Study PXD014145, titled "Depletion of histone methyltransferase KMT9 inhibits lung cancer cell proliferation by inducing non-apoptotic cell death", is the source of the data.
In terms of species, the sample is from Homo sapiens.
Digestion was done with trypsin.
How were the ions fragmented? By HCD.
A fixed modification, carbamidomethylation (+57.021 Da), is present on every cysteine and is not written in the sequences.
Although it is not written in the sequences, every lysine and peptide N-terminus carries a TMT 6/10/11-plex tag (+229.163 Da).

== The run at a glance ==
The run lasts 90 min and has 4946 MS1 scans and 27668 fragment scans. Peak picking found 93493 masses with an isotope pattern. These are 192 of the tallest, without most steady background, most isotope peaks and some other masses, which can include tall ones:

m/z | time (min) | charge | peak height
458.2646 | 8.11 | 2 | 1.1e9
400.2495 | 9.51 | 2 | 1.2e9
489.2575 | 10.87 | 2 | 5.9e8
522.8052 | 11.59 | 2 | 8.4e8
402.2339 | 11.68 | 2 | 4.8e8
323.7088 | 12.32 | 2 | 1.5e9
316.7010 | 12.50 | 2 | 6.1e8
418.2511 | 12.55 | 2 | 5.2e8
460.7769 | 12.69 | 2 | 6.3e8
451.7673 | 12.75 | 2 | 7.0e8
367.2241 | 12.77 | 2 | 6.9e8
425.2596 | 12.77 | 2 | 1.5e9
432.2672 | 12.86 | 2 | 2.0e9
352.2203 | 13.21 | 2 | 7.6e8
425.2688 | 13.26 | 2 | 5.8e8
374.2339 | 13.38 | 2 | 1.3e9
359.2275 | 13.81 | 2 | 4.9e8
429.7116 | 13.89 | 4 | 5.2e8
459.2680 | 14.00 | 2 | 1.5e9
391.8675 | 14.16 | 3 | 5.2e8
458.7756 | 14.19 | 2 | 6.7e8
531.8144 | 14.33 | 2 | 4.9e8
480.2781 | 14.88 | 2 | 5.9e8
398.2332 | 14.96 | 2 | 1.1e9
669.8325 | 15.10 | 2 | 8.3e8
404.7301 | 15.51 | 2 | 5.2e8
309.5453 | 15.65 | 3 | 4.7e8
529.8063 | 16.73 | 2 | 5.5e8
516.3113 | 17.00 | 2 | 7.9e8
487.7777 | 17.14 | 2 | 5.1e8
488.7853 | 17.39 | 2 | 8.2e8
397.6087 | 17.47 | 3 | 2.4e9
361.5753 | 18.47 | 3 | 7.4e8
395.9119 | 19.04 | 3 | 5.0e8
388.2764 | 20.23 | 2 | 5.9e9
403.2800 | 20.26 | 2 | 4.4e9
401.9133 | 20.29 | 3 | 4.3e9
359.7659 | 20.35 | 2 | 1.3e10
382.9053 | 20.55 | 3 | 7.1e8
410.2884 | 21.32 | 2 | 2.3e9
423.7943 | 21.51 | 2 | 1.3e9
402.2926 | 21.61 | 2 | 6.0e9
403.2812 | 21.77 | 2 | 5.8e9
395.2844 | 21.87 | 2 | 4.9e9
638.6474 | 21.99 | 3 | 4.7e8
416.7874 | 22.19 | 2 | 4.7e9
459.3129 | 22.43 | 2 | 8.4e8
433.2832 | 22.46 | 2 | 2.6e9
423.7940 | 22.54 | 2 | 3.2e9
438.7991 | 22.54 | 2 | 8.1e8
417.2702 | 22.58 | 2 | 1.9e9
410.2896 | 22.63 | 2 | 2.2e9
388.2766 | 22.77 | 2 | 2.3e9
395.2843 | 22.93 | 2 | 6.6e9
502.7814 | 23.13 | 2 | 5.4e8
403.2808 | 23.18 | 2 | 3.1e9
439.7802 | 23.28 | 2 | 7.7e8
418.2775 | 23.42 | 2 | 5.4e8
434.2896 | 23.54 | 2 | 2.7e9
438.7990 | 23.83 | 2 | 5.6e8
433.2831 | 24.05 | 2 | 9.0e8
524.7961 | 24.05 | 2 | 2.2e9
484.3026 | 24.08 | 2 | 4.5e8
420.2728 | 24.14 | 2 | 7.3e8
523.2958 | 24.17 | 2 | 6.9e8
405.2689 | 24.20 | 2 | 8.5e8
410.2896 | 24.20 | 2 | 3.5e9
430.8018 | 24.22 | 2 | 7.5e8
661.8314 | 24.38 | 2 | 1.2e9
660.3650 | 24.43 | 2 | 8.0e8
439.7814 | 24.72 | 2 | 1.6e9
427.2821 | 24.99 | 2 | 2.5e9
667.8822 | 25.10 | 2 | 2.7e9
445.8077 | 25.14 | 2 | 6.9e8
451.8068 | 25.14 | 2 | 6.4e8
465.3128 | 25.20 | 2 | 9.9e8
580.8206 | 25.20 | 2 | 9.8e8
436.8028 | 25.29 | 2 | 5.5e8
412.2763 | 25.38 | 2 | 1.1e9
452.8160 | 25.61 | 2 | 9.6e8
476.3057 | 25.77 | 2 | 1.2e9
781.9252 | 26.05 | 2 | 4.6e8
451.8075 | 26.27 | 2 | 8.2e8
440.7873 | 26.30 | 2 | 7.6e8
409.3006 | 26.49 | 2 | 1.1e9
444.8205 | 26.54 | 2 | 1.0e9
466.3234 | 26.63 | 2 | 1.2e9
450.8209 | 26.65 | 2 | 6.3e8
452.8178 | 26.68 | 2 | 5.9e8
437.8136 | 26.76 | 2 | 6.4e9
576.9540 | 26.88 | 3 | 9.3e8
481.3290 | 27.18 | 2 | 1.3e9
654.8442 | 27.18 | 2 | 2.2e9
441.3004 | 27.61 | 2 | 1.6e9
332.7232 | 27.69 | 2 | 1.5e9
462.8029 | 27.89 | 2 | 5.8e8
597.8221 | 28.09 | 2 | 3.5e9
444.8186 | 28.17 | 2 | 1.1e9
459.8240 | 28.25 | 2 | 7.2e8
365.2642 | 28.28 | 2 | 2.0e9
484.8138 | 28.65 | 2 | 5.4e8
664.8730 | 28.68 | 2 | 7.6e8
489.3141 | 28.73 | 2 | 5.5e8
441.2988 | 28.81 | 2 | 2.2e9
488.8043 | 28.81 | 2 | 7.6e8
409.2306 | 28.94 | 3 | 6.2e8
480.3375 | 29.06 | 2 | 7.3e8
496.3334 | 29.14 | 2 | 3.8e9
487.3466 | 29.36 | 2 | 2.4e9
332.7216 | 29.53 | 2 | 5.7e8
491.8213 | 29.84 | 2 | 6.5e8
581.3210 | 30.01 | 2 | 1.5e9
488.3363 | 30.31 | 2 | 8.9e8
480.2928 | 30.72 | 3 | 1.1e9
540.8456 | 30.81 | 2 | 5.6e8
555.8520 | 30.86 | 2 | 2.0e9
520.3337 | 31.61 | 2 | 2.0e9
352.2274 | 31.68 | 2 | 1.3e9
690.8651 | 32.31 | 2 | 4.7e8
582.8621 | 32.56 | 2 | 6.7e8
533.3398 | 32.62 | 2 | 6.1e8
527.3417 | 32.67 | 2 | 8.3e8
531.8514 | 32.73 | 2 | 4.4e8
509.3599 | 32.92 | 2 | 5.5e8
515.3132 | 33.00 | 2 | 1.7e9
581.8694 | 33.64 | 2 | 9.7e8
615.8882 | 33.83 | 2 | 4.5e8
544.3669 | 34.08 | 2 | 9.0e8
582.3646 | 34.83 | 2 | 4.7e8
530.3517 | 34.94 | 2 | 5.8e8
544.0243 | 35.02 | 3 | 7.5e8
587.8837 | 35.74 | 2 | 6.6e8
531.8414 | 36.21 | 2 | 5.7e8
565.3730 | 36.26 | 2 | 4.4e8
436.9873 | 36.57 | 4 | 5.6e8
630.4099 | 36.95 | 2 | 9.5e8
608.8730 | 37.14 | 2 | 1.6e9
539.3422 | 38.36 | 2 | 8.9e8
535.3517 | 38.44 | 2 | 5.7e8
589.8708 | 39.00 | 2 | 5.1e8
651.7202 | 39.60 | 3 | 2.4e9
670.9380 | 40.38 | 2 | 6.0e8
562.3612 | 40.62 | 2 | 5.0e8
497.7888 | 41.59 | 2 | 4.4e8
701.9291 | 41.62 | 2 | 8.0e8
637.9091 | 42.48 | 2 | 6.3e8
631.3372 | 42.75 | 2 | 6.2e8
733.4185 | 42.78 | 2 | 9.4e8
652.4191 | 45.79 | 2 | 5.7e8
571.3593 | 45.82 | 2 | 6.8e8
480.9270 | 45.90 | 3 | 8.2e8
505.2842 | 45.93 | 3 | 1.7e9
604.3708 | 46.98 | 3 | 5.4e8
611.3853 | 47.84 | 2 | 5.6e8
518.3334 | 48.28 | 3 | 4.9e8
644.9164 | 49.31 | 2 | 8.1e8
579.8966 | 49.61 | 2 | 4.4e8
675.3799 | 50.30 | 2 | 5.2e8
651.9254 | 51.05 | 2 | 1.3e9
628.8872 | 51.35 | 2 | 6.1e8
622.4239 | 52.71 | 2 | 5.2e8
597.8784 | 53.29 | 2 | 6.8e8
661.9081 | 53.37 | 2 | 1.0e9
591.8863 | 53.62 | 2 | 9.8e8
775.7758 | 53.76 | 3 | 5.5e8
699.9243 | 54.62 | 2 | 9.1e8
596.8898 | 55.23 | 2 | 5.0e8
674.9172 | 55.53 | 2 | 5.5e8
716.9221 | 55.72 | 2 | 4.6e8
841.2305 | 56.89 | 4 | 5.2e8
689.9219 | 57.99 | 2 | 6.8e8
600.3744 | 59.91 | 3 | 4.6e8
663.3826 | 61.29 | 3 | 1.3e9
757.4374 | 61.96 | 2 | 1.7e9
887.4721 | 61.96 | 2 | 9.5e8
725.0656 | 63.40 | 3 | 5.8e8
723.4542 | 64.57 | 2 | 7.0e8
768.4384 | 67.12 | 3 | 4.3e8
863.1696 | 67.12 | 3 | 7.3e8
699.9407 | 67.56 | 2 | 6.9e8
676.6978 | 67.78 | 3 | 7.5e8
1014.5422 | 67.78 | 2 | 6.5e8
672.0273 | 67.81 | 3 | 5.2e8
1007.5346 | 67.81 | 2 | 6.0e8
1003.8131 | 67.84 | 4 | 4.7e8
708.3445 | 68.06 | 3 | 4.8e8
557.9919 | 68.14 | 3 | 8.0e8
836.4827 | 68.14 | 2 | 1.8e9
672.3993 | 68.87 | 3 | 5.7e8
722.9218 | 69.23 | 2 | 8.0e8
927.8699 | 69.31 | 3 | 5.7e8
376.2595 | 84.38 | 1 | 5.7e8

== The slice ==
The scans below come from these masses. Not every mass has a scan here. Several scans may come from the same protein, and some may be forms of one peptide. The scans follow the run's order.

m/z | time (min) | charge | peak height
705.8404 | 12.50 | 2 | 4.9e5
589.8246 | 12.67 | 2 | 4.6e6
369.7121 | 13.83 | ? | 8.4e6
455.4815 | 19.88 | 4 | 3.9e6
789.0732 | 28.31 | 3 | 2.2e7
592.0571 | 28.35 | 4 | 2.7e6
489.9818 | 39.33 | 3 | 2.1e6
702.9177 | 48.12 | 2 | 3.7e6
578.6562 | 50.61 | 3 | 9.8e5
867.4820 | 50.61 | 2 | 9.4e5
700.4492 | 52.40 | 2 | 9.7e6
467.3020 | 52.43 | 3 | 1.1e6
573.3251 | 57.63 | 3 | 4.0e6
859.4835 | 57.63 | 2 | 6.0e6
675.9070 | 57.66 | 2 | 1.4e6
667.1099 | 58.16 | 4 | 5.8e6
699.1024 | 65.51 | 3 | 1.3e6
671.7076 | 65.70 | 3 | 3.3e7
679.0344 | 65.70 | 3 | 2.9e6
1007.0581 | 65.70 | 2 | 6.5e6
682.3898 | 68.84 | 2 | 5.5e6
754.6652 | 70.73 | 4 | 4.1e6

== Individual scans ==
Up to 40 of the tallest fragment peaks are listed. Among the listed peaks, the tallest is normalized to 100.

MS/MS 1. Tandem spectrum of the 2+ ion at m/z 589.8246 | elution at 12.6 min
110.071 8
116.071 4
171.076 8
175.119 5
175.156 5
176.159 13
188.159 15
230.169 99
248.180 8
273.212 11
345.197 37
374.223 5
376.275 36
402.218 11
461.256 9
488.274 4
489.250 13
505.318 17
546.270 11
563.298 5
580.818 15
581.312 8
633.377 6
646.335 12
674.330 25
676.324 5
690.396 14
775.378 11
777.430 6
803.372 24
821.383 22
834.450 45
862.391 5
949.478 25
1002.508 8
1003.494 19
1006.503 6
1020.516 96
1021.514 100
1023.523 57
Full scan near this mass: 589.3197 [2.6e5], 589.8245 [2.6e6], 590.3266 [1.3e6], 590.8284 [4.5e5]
Call: DGSGQEK
Probability correct: 99%
Lower-ranked matches: none close
From: Ras-related protein R-Ras2 (RRAS2, P62070)
Fragment matches: 230.169 -> tag ion, 345.197 -> b1, 374.223 -> a2, 376.275 -> y1, 402.218 -> b2, 461.256 -> a3, 489.250 -> b3, 505.318 -> y2, 546.270 -> b4, 580.818 -> precursor-H2O++, 581.312 -> precursor-NH3++, 633.377 -> y3, 646.335 -> a5, 674.330 -> b5, 690.396 -> y4, 775.378 -> a6, 777.430 -> y5, 803.372 -> b6, 834.450 -> y6

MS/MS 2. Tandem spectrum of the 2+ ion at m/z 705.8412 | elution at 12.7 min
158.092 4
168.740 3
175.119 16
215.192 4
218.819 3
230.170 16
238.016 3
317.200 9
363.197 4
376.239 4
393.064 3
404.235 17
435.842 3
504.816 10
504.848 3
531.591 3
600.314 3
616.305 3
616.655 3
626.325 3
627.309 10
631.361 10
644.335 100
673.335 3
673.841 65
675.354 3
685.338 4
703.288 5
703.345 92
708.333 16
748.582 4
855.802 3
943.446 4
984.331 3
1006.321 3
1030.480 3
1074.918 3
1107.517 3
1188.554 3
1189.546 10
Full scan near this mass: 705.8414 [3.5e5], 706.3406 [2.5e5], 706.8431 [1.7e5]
Call: SSPSDPM(ox)TTSR
Probability correct: 60%
Lower-ranked matches: none close
From: RNA-binding protein Nova-1 (NOVA1, P51513), if the peptide is right
Fragment matches: 158.092 -> y1-NH3, 175.119 -> y1, 230.170 -> tag ion, 317.200 -> b1, 363.197 -> y3, 376.239 -> a2, 404.235 -> b2, 644.335 -> y6-CH4SO, 673.841 -> precursor-CH4SO++, 675.354 -> a5, 685.338 -> b5-H2O, 703.345 -> b5, 708.333 -> y6, 943.446 -> y9-CH4SO, 1030.480 -> y10-CH4SO

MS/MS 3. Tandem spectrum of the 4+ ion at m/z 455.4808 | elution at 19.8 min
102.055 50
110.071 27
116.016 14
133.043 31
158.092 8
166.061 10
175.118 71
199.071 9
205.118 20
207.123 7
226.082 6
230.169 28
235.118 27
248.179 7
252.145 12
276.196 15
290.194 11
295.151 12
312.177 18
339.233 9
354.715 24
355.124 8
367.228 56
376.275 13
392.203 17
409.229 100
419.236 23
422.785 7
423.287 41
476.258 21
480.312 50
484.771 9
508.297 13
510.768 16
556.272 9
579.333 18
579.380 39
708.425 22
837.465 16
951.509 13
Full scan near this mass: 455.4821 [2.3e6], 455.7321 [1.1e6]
Call: HLVEENCEAVPHR
Probability correct: 90%
Lower-ranked matches: none close
From: Protein arginine N-methyltransferase 7 (PRMT7, Q9NVM4)
Fragment matches: 102.055 -> imm. E, 110.071 -> imm. H, 133.043 -> imm. C(cam), 158.092 -> y1-NH3, 175.118 -> y1, 205.118 -> y3++, 207.123 -> int(PH-CO), 230.169 -> tag ion, 235.118 -> int(PH), 290.194 -> b3++, 295.151 -> y2-NH3, 312.177 -> y2, 339.233 -> a1, 354.715 -> b4++, 367.228 -> b1, 392.203 -> y3-NH3, 409.229 -> y3, 419.236 -> b5++, 476.258 -> b6++, 480.312 -> b2, 508.297 -> y4, 556.272 -> b7++, 579.333 -> y5, 579.380 -> b3, 708.425 -> b4, 837.465 -> b5, 951.509 -> b6

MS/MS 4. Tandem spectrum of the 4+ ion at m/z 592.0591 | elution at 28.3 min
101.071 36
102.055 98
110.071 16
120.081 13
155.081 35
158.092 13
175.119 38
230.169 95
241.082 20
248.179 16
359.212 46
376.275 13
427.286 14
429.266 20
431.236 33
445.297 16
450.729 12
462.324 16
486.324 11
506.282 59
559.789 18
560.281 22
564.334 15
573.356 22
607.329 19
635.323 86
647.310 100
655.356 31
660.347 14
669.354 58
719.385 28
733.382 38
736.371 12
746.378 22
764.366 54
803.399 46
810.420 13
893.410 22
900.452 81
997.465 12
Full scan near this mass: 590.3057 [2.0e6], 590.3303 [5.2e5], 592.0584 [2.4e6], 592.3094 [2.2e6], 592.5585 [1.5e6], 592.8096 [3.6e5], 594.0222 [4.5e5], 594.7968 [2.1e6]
Call: EFEEESKQPGVSEQQR
Probability correct: 99%
Lower-ranked matches: none close
From: Metastasis-associated protein MTA2 (MTA2, O94776)
Fragment matches: 101.071 -> imm. Q, 102.055 -> imm. E, 120.081 -> imm. F, 155.081 -> int(PG), 158.092 -> y1-NH3, 175.119 -> y1, 230.169 -> tag ion, 359.212 -> b1, 427.286 -> int(SK-H2O), 431.236 -> y3, 445.297 -> int(SK), 450.729 -> y8++, 486.324 -> int(KQ), 506.282 -> b2, 560.281 -> y4, 573.356 -> int(SKQ), 607.329 -> a3, 635.323 -> b3, 647.310 -> y5, 660.347 -> b7-H2O++, 669.354 -> b7++, 733.382 -> b8++, 736.371 -> a4, 746.378 -> y6, 764.366 -> b4, 803.399 -> y7, 810.420 -> b10++, 893.410 -> b5, 900.452 -> y8

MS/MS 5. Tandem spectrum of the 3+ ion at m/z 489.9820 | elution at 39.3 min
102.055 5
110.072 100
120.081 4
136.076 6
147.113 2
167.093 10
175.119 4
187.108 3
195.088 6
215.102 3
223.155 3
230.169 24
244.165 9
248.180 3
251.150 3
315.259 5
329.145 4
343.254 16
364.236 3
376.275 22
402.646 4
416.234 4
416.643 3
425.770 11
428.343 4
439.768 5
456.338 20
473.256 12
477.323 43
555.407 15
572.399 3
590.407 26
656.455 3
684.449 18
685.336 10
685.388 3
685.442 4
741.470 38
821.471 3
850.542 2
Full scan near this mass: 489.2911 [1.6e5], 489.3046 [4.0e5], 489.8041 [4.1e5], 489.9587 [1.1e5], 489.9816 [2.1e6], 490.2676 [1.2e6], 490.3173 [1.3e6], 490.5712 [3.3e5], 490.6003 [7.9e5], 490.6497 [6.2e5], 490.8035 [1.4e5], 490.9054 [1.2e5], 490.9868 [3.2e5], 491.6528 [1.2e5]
Call: LIVEGHLTK
Probability correct: 99%
Lower-ranked matches: none close
From: Sarcolemmal membrane-associated protein (SLMAP, Q14BN4)
Fragment matches: 102.055 -> imm. E, 110.072 -> imm. H, 167.093 -> int(GH-CO), 195.088 -> int(GH), 223.155 -> int(HL-CO), 230.169 -> tag ion, 251.150 -> int(HL), 315.259 -> a1, 343.254 -> b1, 364.236 -> y4++, 376.275 -> y1, 428.343 -> a2, 439.768 -> b6++, 456.338 -> b2, 477.323 -> y2, 555.407 -> b3, 572.399 -> y3-H2O, 590.407 -> y3, 656.455 -> a4, 684.449 -> b4, 741.470 -> b5

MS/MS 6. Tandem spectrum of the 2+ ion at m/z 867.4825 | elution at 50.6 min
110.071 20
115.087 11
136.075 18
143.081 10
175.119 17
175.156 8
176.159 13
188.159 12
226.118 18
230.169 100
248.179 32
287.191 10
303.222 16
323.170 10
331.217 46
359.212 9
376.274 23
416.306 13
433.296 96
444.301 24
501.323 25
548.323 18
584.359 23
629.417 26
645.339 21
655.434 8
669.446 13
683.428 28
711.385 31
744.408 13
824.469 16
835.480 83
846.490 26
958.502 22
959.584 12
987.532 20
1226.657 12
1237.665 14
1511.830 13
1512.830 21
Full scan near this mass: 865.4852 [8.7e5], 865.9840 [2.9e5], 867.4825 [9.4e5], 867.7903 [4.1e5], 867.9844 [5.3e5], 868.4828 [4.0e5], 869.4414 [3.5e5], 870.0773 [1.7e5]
Call: TLGM(ox)VYIYDGK
Probability correct: 99%
Lower-ranked matches: none close
From: Integrin alpha-V (ITGAV, P06756)
Fragment matches: 136.075 -> imm. Y, 230.169 -> tag ion, 303.222 -> a1, 331.217 -> b1, 376.274 -> y1, 416.306 -> a2, 433.296 -> y2, 444.301 -> b2, 501.323 -> b3, 548.323 -> y3, 584.359 -> b4-CH4SO, 683.428 -> b5-CH4SO, 711.385 -> y4, 824.469 -> y5, 835.480 -> precursor-CH4SO++, 846.490 -> b6-CH4SO, 987.532 -> y6, 1226.657 -> y9-CH4SO, 1237.665 -> b9-CH4SO

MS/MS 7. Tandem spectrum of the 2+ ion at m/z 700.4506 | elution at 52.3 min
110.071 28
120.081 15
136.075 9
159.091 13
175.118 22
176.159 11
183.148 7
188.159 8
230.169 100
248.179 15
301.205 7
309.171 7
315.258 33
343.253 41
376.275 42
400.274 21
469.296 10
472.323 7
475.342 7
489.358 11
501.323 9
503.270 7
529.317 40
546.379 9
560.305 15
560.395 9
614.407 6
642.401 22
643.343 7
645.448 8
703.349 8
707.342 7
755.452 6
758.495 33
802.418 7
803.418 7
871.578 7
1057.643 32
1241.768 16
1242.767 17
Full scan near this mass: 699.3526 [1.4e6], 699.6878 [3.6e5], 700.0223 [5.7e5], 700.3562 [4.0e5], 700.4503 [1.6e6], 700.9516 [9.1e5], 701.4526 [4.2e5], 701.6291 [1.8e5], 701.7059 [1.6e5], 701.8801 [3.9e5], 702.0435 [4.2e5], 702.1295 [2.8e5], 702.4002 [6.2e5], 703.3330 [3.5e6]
Call: LPLSDVAVK
Probability correct: 99%
Lower-ranked matches: none close
From: Nesprin-2 (SYNE2, Q8WXH0)
Fragment matches: 230.169 -> tag ion, 315.258 -> a1, 343.253 -> b1, 376.275 -> y1, 475.342 -> y2, 546.379 -> y3, 645.448 -> y4, 755.452 -> b5, 1057.643 -> y8
Likely co-fragmented peptide: AVCM(ox)LSNTTAVAEAWAR, 3+, precursor 699.35. Ions: 175.118 -> y1, 400.274 -> b2, 503.270 -> y4, 560.305 -> b3, 703.349 -> y6, 707.342 -> b4, 802.418 -> y7

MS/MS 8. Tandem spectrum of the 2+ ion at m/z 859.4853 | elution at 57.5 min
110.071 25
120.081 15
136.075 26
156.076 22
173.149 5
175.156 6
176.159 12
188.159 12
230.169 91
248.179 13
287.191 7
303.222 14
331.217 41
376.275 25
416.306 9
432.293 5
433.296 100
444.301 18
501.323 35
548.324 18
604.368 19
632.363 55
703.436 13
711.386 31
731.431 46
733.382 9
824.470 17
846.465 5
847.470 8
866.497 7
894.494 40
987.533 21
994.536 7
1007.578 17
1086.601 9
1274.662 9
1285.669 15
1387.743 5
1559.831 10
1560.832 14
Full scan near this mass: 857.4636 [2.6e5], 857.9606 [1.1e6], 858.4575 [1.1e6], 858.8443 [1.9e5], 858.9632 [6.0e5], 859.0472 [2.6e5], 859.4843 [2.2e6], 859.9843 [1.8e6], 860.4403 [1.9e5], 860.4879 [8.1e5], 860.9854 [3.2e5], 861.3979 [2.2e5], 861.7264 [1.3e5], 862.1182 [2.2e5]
Against scan 6, the neutral mass is about 15.99 Da lighter. Shared peaks include scan 6's b2, b3, y1, y2, y3, y4, y5 and y6.
Call: TLGMVYIYDGK
Probability correct: 99%
Lower-ranked matches: none close
From: Integrin alpha-V (ITGAV, P06756)
Fragment matches: 136.075 -> imm. Y, 230.169 -> tag ion, 303.222 -> a1, 331.217 -> b1, 376.275 -> y1, 416.306 -> a2, 433.296 -> y2, 444.301 -> b2, 501.323 -> b3, 548.324 -> y3, 604.368 -> a4, 632.363 -> b4, 703.436 -> a5, 711.386 -> y4, 731.431 -> b5, 824.470 -> y5, 866.497 -> a6, 894.494 -> b6, 987.533 -> y6, 1007.578 -> b7, 1086.601 -> y7, 1274.662 -> y9, 1285.669 -> b9, 1387.743 -> y10

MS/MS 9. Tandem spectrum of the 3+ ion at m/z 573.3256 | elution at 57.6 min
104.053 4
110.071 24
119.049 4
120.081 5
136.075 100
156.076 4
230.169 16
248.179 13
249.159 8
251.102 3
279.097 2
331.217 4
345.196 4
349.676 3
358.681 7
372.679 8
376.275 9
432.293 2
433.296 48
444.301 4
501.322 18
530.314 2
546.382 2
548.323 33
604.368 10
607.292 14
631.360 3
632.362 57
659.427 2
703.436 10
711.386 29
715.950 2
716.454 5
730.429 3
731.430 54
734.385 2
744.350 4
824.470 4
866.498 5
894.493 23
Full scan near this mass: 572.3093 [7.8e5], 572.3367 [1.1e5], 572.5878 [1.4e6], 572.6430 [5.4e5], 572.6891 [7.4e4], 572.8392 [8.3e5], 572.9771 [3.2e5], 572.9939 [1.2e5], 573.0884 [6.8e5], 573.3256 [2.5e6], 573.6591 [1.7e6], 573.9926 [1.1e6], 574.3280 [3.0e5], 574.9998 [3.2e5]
The same neutral mass as scan 8, at another charge and at about the same time. The peaks in common include scan 8's b4, b5, b6, y1, y2, y3, y4 and y5.
Call: TLGMVYIYDGK
Probability correct: 99%
Lower-ranked matches: none close
From: Integrin alpha-V (ITGAV, P06756)
Fragment matches: 104.053 -> imm. M, 136.075 -> imm. Y, 230.169 -> tag ion, 251.102 -> int(YD-CO), 279.097 -> int(YD), 331.217 -> b1, 376.275 -> y1, 433.296 -> y2, 444.301 -> b2, 501.322 -> b3, 530.314 -> y3-H2O, 548.323 -> y3, 604.368 -> a4, 632.362 -> b4, 703.436 -> a5, 711.386 -> y4, 731.430 -> b5, 824.470 -> y5, 866.498 -> a6, 894.493 -> b6

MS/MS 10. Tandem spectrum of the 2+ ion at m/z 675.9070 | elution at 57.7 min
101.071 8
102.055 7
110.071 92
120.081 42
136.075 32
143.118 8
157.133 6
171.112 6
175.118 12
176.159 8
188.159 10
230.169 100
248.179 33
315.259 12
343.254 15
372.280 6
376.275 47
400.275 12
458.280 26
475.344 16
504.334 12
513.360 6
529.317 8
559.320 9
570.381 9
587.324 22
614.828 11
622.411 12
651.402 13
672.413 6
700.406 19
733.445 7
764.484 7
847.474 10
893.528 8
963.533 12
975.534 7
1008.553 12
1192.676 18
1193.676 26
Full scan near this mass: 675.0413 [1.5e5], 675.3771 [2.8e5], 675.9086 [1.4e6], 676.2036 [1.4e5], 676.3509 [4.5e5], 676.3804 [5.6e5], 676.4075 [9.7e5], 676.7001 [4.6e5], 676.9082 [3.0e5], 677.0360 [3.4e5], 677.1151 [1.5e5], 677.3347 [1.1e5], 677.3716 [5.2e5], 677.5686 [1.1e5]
Call: IDELFQK
Probability correct: 99%
Lower-ranked matches: none close
From: Nesprin-2 (SYNE2, Q8WXH0)
Fragment matches: 101.071 -> imm. Q, 102.055 -> imm. E, 120.081 -> imm. F, 230.169 -> tag ion, 315.259 -> a1, 343.254 -> b1, 376.275 -> y1, 458.280 -> b2, 504.334 -> y2, 587.324 -> b3, 651.402 -> y3, 672.413 -> a4, 700.406 -> b4, 764.484 -> y4, 847.474 -> b5, 893.528 -> y5, 975.534 -> b6, 1008.553 -> y6

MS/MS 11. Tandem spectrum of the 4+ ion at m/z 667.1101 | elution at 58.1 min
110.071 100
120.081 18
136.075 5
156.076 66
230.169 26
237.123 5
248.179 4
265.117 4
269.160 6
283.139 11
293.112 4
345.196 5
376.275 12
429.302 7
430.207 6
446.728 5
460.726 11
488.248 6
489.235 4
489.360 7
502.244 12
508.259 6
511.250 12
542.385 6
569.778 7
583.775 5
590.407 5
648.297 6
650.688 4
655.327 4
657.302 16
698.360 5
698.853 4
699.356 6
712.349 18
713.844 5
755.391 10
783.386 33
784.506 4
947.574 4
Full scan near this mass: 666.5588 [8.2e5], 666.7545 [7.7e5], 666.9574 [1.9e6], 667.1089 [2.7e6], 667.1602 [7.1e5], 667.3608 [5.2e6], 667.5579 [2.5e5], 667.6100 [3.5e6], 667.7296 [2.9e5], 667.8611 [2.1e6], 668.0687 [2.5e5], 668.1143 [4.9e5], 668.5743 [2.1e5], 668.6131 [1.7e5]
Call: DYFGAHTYELLAKPGQFIH
Probability correct: 99%
Lower-ranked matches: none close
From: 6-phosphogluconate dehydrogenase, decarboxylating (PGD, P52209)
Fragment matches: 110.071 -> imm. H, 120.081 -> imm. F, 136.075 -> imm. Y, 156.076 -> y1, 230.169 -> tag ion, 237.123 -> int(TY-CO), 265.117 -> int(TY), 269.160 -> y2, 283.139 -> int(PGQ), 293.112 -> int(YE), 345.196 -> b1, 429.302 -> int(AK), 430.207 -> int(PGQF), 460.726 -> b6++, 502.244 -> b7-H2O++, 508.259 -> b2, 511.250 -> b7++, 542.385 -> int(LAK), 583.775 -> b8-H2O++, 648.297 -> b9-H2O++, 655.327 -> b3, 657.302 -> b9++, 698.360 -> y6, 712.349 -> b4, 713.844 -> b10++, 755.391 -> a5, 783.386 -> b5

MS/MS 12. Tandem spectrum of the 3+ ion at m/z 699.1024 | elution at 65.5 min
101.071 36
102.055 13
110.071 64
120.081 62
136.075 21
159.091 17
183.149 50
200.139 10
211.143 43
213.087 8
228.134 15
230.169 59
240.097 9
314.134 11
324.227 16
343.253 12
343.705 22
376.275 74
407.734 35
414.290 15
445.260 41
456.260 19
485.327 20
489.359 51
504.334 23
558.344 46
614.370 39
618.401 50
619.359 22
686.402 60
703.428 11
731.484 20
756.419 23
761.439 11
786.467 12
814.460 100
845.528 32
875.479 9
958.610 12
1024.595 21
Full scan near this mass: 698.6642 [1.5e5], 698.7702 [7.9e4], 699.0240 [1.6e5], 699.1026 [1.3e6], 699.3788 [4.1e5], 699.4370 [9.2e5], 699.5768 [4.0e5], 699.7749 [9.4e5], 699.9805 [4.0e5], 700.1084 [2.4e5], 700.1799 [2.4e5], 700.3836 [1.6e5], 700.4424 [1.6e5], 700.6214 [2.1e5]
Call: SQLQQPLLINLEIK
Probability correct: 99%
Lower-ranked matches: none close
From: Nesprin-2 (SYNE2, Q8WXH0)
Fragment matches: 101.071 -> imm. Q, 102.055 -> imm. E, 183.149 -> int(PL-CO), 200.139 -> int(IN-CO), 211.143 -> int(PL), 228.134 -> int(IN), 230.169 -> tag ion, 324.227 -> int(PLL), 376.275 -> y1, 445.260 -> b2, 489.359 -> y2, 558.344 -> b3, 618.401 -> y3, 686.402 -> b4, 731.484 -> y4, 786.467 -> a5, 814.460 -> b5, 845.528 -> y5, 958.610 -> y6, 1024.595 -> b7

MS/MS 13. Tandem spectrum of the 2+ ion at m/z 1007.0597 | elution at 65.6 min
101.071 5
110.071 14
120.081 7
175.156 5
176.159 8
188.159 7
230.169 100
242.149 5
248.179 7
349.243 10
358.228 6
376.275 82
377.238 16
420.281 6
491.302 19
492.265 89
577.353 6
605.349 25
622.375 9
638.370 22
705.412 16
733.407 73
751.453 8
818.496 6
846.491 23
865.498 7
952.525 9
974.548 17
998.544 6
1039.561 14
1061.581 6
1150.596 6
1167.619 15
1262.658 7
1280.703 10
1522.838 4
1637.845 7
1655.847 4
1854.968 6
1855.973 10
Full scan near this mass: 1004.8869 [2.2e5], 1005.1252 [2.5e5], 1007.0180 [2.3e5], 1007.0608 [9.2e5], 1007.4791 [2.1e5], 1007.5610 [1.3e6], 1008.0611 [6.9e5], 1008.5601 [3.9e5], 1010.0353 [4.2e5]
Call: FDLQIQSSNLFDK
Probability correct: 99%
Lower-ranked matches: none close
From: Integrin alpha-V (ITGAV, P06756)
Fragment matches: 101.071 -> imm. Q, 120.081 -> imm. F, 230.169 -> tag ion, 242.149 -> int(LQ), 349.243 -> a1, 376.275 -> y1, 377.238 -> b1, 491.302 -> y2, 492.265 -> b2, 577.353 -> a3, 605.349 -> b3, 638.370 -> y3, 705.412 -> a4, 733.407 -> b4, 751.453 -> y4, 818.496 -> a5, 846.491 -> b5, 865.498 -> y5, 952.525 -> y6, 974.548 -> b6, 998.544 -> precursor-NH3++, 1039.561 -> y7, 1061.581 -> b7, 1150.596 -> y8-NH3, 1167.619 -> y8, 1262.658 -> b9, 1280.703 -> y9, 1637.845 -> b12

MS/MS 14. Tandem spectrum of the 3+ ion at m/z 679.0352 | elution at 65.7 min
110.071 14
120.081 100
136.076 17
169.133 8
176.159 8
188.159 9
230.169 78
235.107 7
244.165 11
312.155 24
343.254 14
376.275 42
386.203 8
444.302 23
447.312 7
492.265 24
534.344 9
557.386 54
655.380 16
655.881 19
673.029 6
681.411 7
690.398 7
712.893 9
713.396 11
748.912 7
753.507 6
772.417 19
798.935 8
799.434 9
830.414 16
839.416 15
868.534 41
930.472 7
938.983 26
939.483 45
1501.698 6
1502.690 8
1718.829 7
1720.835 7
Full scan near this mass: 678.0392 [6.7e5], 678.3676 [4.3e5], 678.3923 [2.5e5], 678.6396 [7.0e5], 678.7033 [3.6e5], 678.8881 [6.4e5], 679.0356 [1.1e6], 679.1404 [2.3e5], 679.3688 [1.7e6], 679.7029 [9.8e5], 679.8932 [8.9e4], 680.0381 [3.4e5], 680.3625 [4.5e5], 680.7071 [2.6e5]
Call: unassigned

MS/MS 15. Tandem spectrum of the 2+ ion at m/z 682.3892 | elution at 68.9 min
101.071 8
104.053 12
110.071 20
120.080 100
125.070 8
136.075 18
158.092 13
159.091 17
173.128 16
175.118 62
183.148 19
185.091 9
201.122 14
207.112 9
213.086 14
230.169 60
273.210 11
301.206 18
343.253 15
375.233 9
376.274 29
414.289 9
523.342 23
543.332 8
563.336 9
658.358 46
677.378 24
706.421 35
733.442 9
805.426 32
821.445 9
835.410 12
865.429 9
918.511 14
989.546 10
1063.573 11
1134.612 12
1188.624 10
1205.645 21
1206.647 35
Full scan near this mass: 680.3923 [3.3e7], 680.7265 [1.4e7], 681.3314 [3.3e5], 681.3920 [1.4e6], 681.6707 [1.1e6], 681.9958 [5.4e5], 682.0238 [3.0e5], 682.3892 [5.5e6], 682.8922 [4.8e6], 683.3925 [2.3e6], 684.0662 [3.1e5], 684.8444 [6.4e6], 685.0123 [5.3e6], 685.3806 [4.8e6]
Call: ALEDFLASLR
Probability correct: 90%
Lower-ranked matches: none close
From: Nesprin-2 (SYNE2, Q8WXH0)
Fragment matches: 120.080 -> imm. F, 158.092 -> y1-NH3, 173.128 -> int(SL-CO), 175.118 -> y1, 201.122 -> int(SL), 230.169 -> tag ion, 273.210 -> a1, 301.206 -> b1, 375.233 -> y3, 414.289 -> b2, 543.332 -> b3, 658.358 -> b4, 706.421 -> y6, 805.426 -> b5, 821.445 -> y7, 918.511 -> b6, 989.546 -> b7, 1063.573 -> y9

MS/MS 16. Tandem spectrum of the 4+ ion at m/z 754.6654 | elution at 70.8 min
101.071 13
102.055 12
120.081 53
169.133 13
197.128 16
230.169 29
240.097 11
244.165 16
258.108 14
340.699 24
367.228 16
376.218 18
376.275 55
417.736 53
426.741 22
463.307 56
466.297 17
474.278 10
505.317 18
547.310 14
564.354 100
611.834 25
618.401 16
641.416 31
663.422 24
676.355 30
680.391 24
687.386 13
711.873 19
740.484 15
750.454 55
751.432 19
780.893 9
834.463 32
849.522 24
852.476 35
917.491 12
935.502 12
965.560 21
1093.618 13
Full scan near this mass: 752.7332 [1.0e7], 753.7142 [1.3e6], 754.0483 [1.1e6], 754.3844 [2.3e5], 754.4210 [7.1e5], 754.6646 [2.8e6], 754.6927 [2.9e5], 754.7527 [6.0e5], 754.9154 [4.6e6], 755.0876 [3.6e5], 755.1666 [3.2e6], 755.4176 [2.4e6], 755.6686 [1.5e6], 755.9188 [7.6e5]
Call: HVVDATLQEEACSLASLLVSVTSK
Probability correct: 99%
Lower-ranked matches: none close
From: Exosome complex component RRP42 (EXOSC7, Q15024)
Fragment matches: 101.071 -> imm. Q, 102.055 -> imm. E, 230.169 -> tag ion, 240.097 -> int(QE-H2O), 258.108 -> int(QE), 340.699 -> b4++, 367.228 -> b1, 376.218 -> b5++, 376.275 -> y1, 417.736 -> b6-H2O++, 426.741 -> b6++, 463.307 -> y2, 466.297 -> b2, 474.278 -> b7-H2O++, 547.310 -> b8++, 564.354 -> y3, 611.834 -> b9++, 663.422 -> y4, 676.355 -> b10++, 680.391 -> b4, 711.873 -> b11++, 750.454 -> y5, 751.432 -> b5, 834.463 -> b6-H2O, 849.522 -> y6, 852.476 -> b6, 965.560 -> b7, 1093.618 -> b8

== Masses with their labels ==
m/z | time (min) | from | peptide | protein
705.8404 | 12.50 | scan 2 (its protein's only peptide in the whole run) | SSPSDPM(ox)TTSR (uncertain) | NOVA1, if the peptide is right (rests on one peptide)
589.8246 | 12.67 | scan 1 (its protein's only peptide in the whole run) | DGSGQEK | RRAS2 (rests on one peptide)
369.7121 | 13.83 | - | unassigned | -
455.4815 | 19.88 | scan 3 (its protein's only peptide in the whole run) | HLVEENCEAVPHR | PRMT7 (rests on one peptide)
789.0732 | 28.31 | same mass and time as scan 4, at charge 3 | EFEEESKQPGVSEQQR | MTA2
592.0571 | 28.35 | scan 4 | EFEEESKQPGVSEQQR | MTA2
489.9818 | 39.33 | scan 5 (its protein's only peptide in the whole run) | LIVEGHLTK | SLMAP (rests on one peptide)
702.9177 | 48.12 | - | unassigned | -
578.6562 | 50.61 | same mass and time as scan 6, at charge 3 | TLGM(ox)VYIYDGK | ITGAV
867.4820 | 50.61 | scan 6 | TLGM(ox)VYIYDGK | ITGAV
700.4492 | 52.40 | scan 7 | LPLSDVAVK | SYNE2
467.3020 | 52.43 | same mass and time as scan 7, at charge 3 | LPLSDVAVK | SYNE2
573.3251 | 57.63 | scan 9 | TLGMVYIYDGK | ITGAV
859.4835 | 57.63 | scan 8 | TLGMVYIYDGK | ITGAV
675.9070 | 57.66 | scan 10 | IDELFQK | SYNE2
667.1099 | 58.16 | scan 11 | DYFGAHTYELLAKPGQFIH | PGD
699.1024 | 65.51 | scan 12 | SQLQQPLLINLEIK | SYNE2
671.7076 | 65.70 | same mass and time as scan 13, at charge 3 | FDLQIQSSNLFDK | ITGAV
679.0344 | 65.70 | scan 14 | unassigned | -
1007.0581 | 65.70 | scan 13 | FDLQIQSSNLFDK | ITGAV
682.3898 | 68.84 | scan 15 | ALEDFLASLR | SYNE2
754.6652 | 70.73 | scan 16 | HVVDATLQEEACSLASLLVSVTSK | EXOSC7

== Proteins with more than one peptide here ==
- Scans 6, 8, 9 and 13: 2 peptides of Integrin alpha-V (ITGAV, P06756). These scans cover residues 279-289 and 743-755 of its 1048 residues.
- Scans 7, 10, 12 and 15: 4 peptides of Nesprin-2 (SYNE2, Q8WXH0). These scans cover residues 1324-1333, 3170-3183, 5251-5257 and 5558-5566 of its 6885 residues.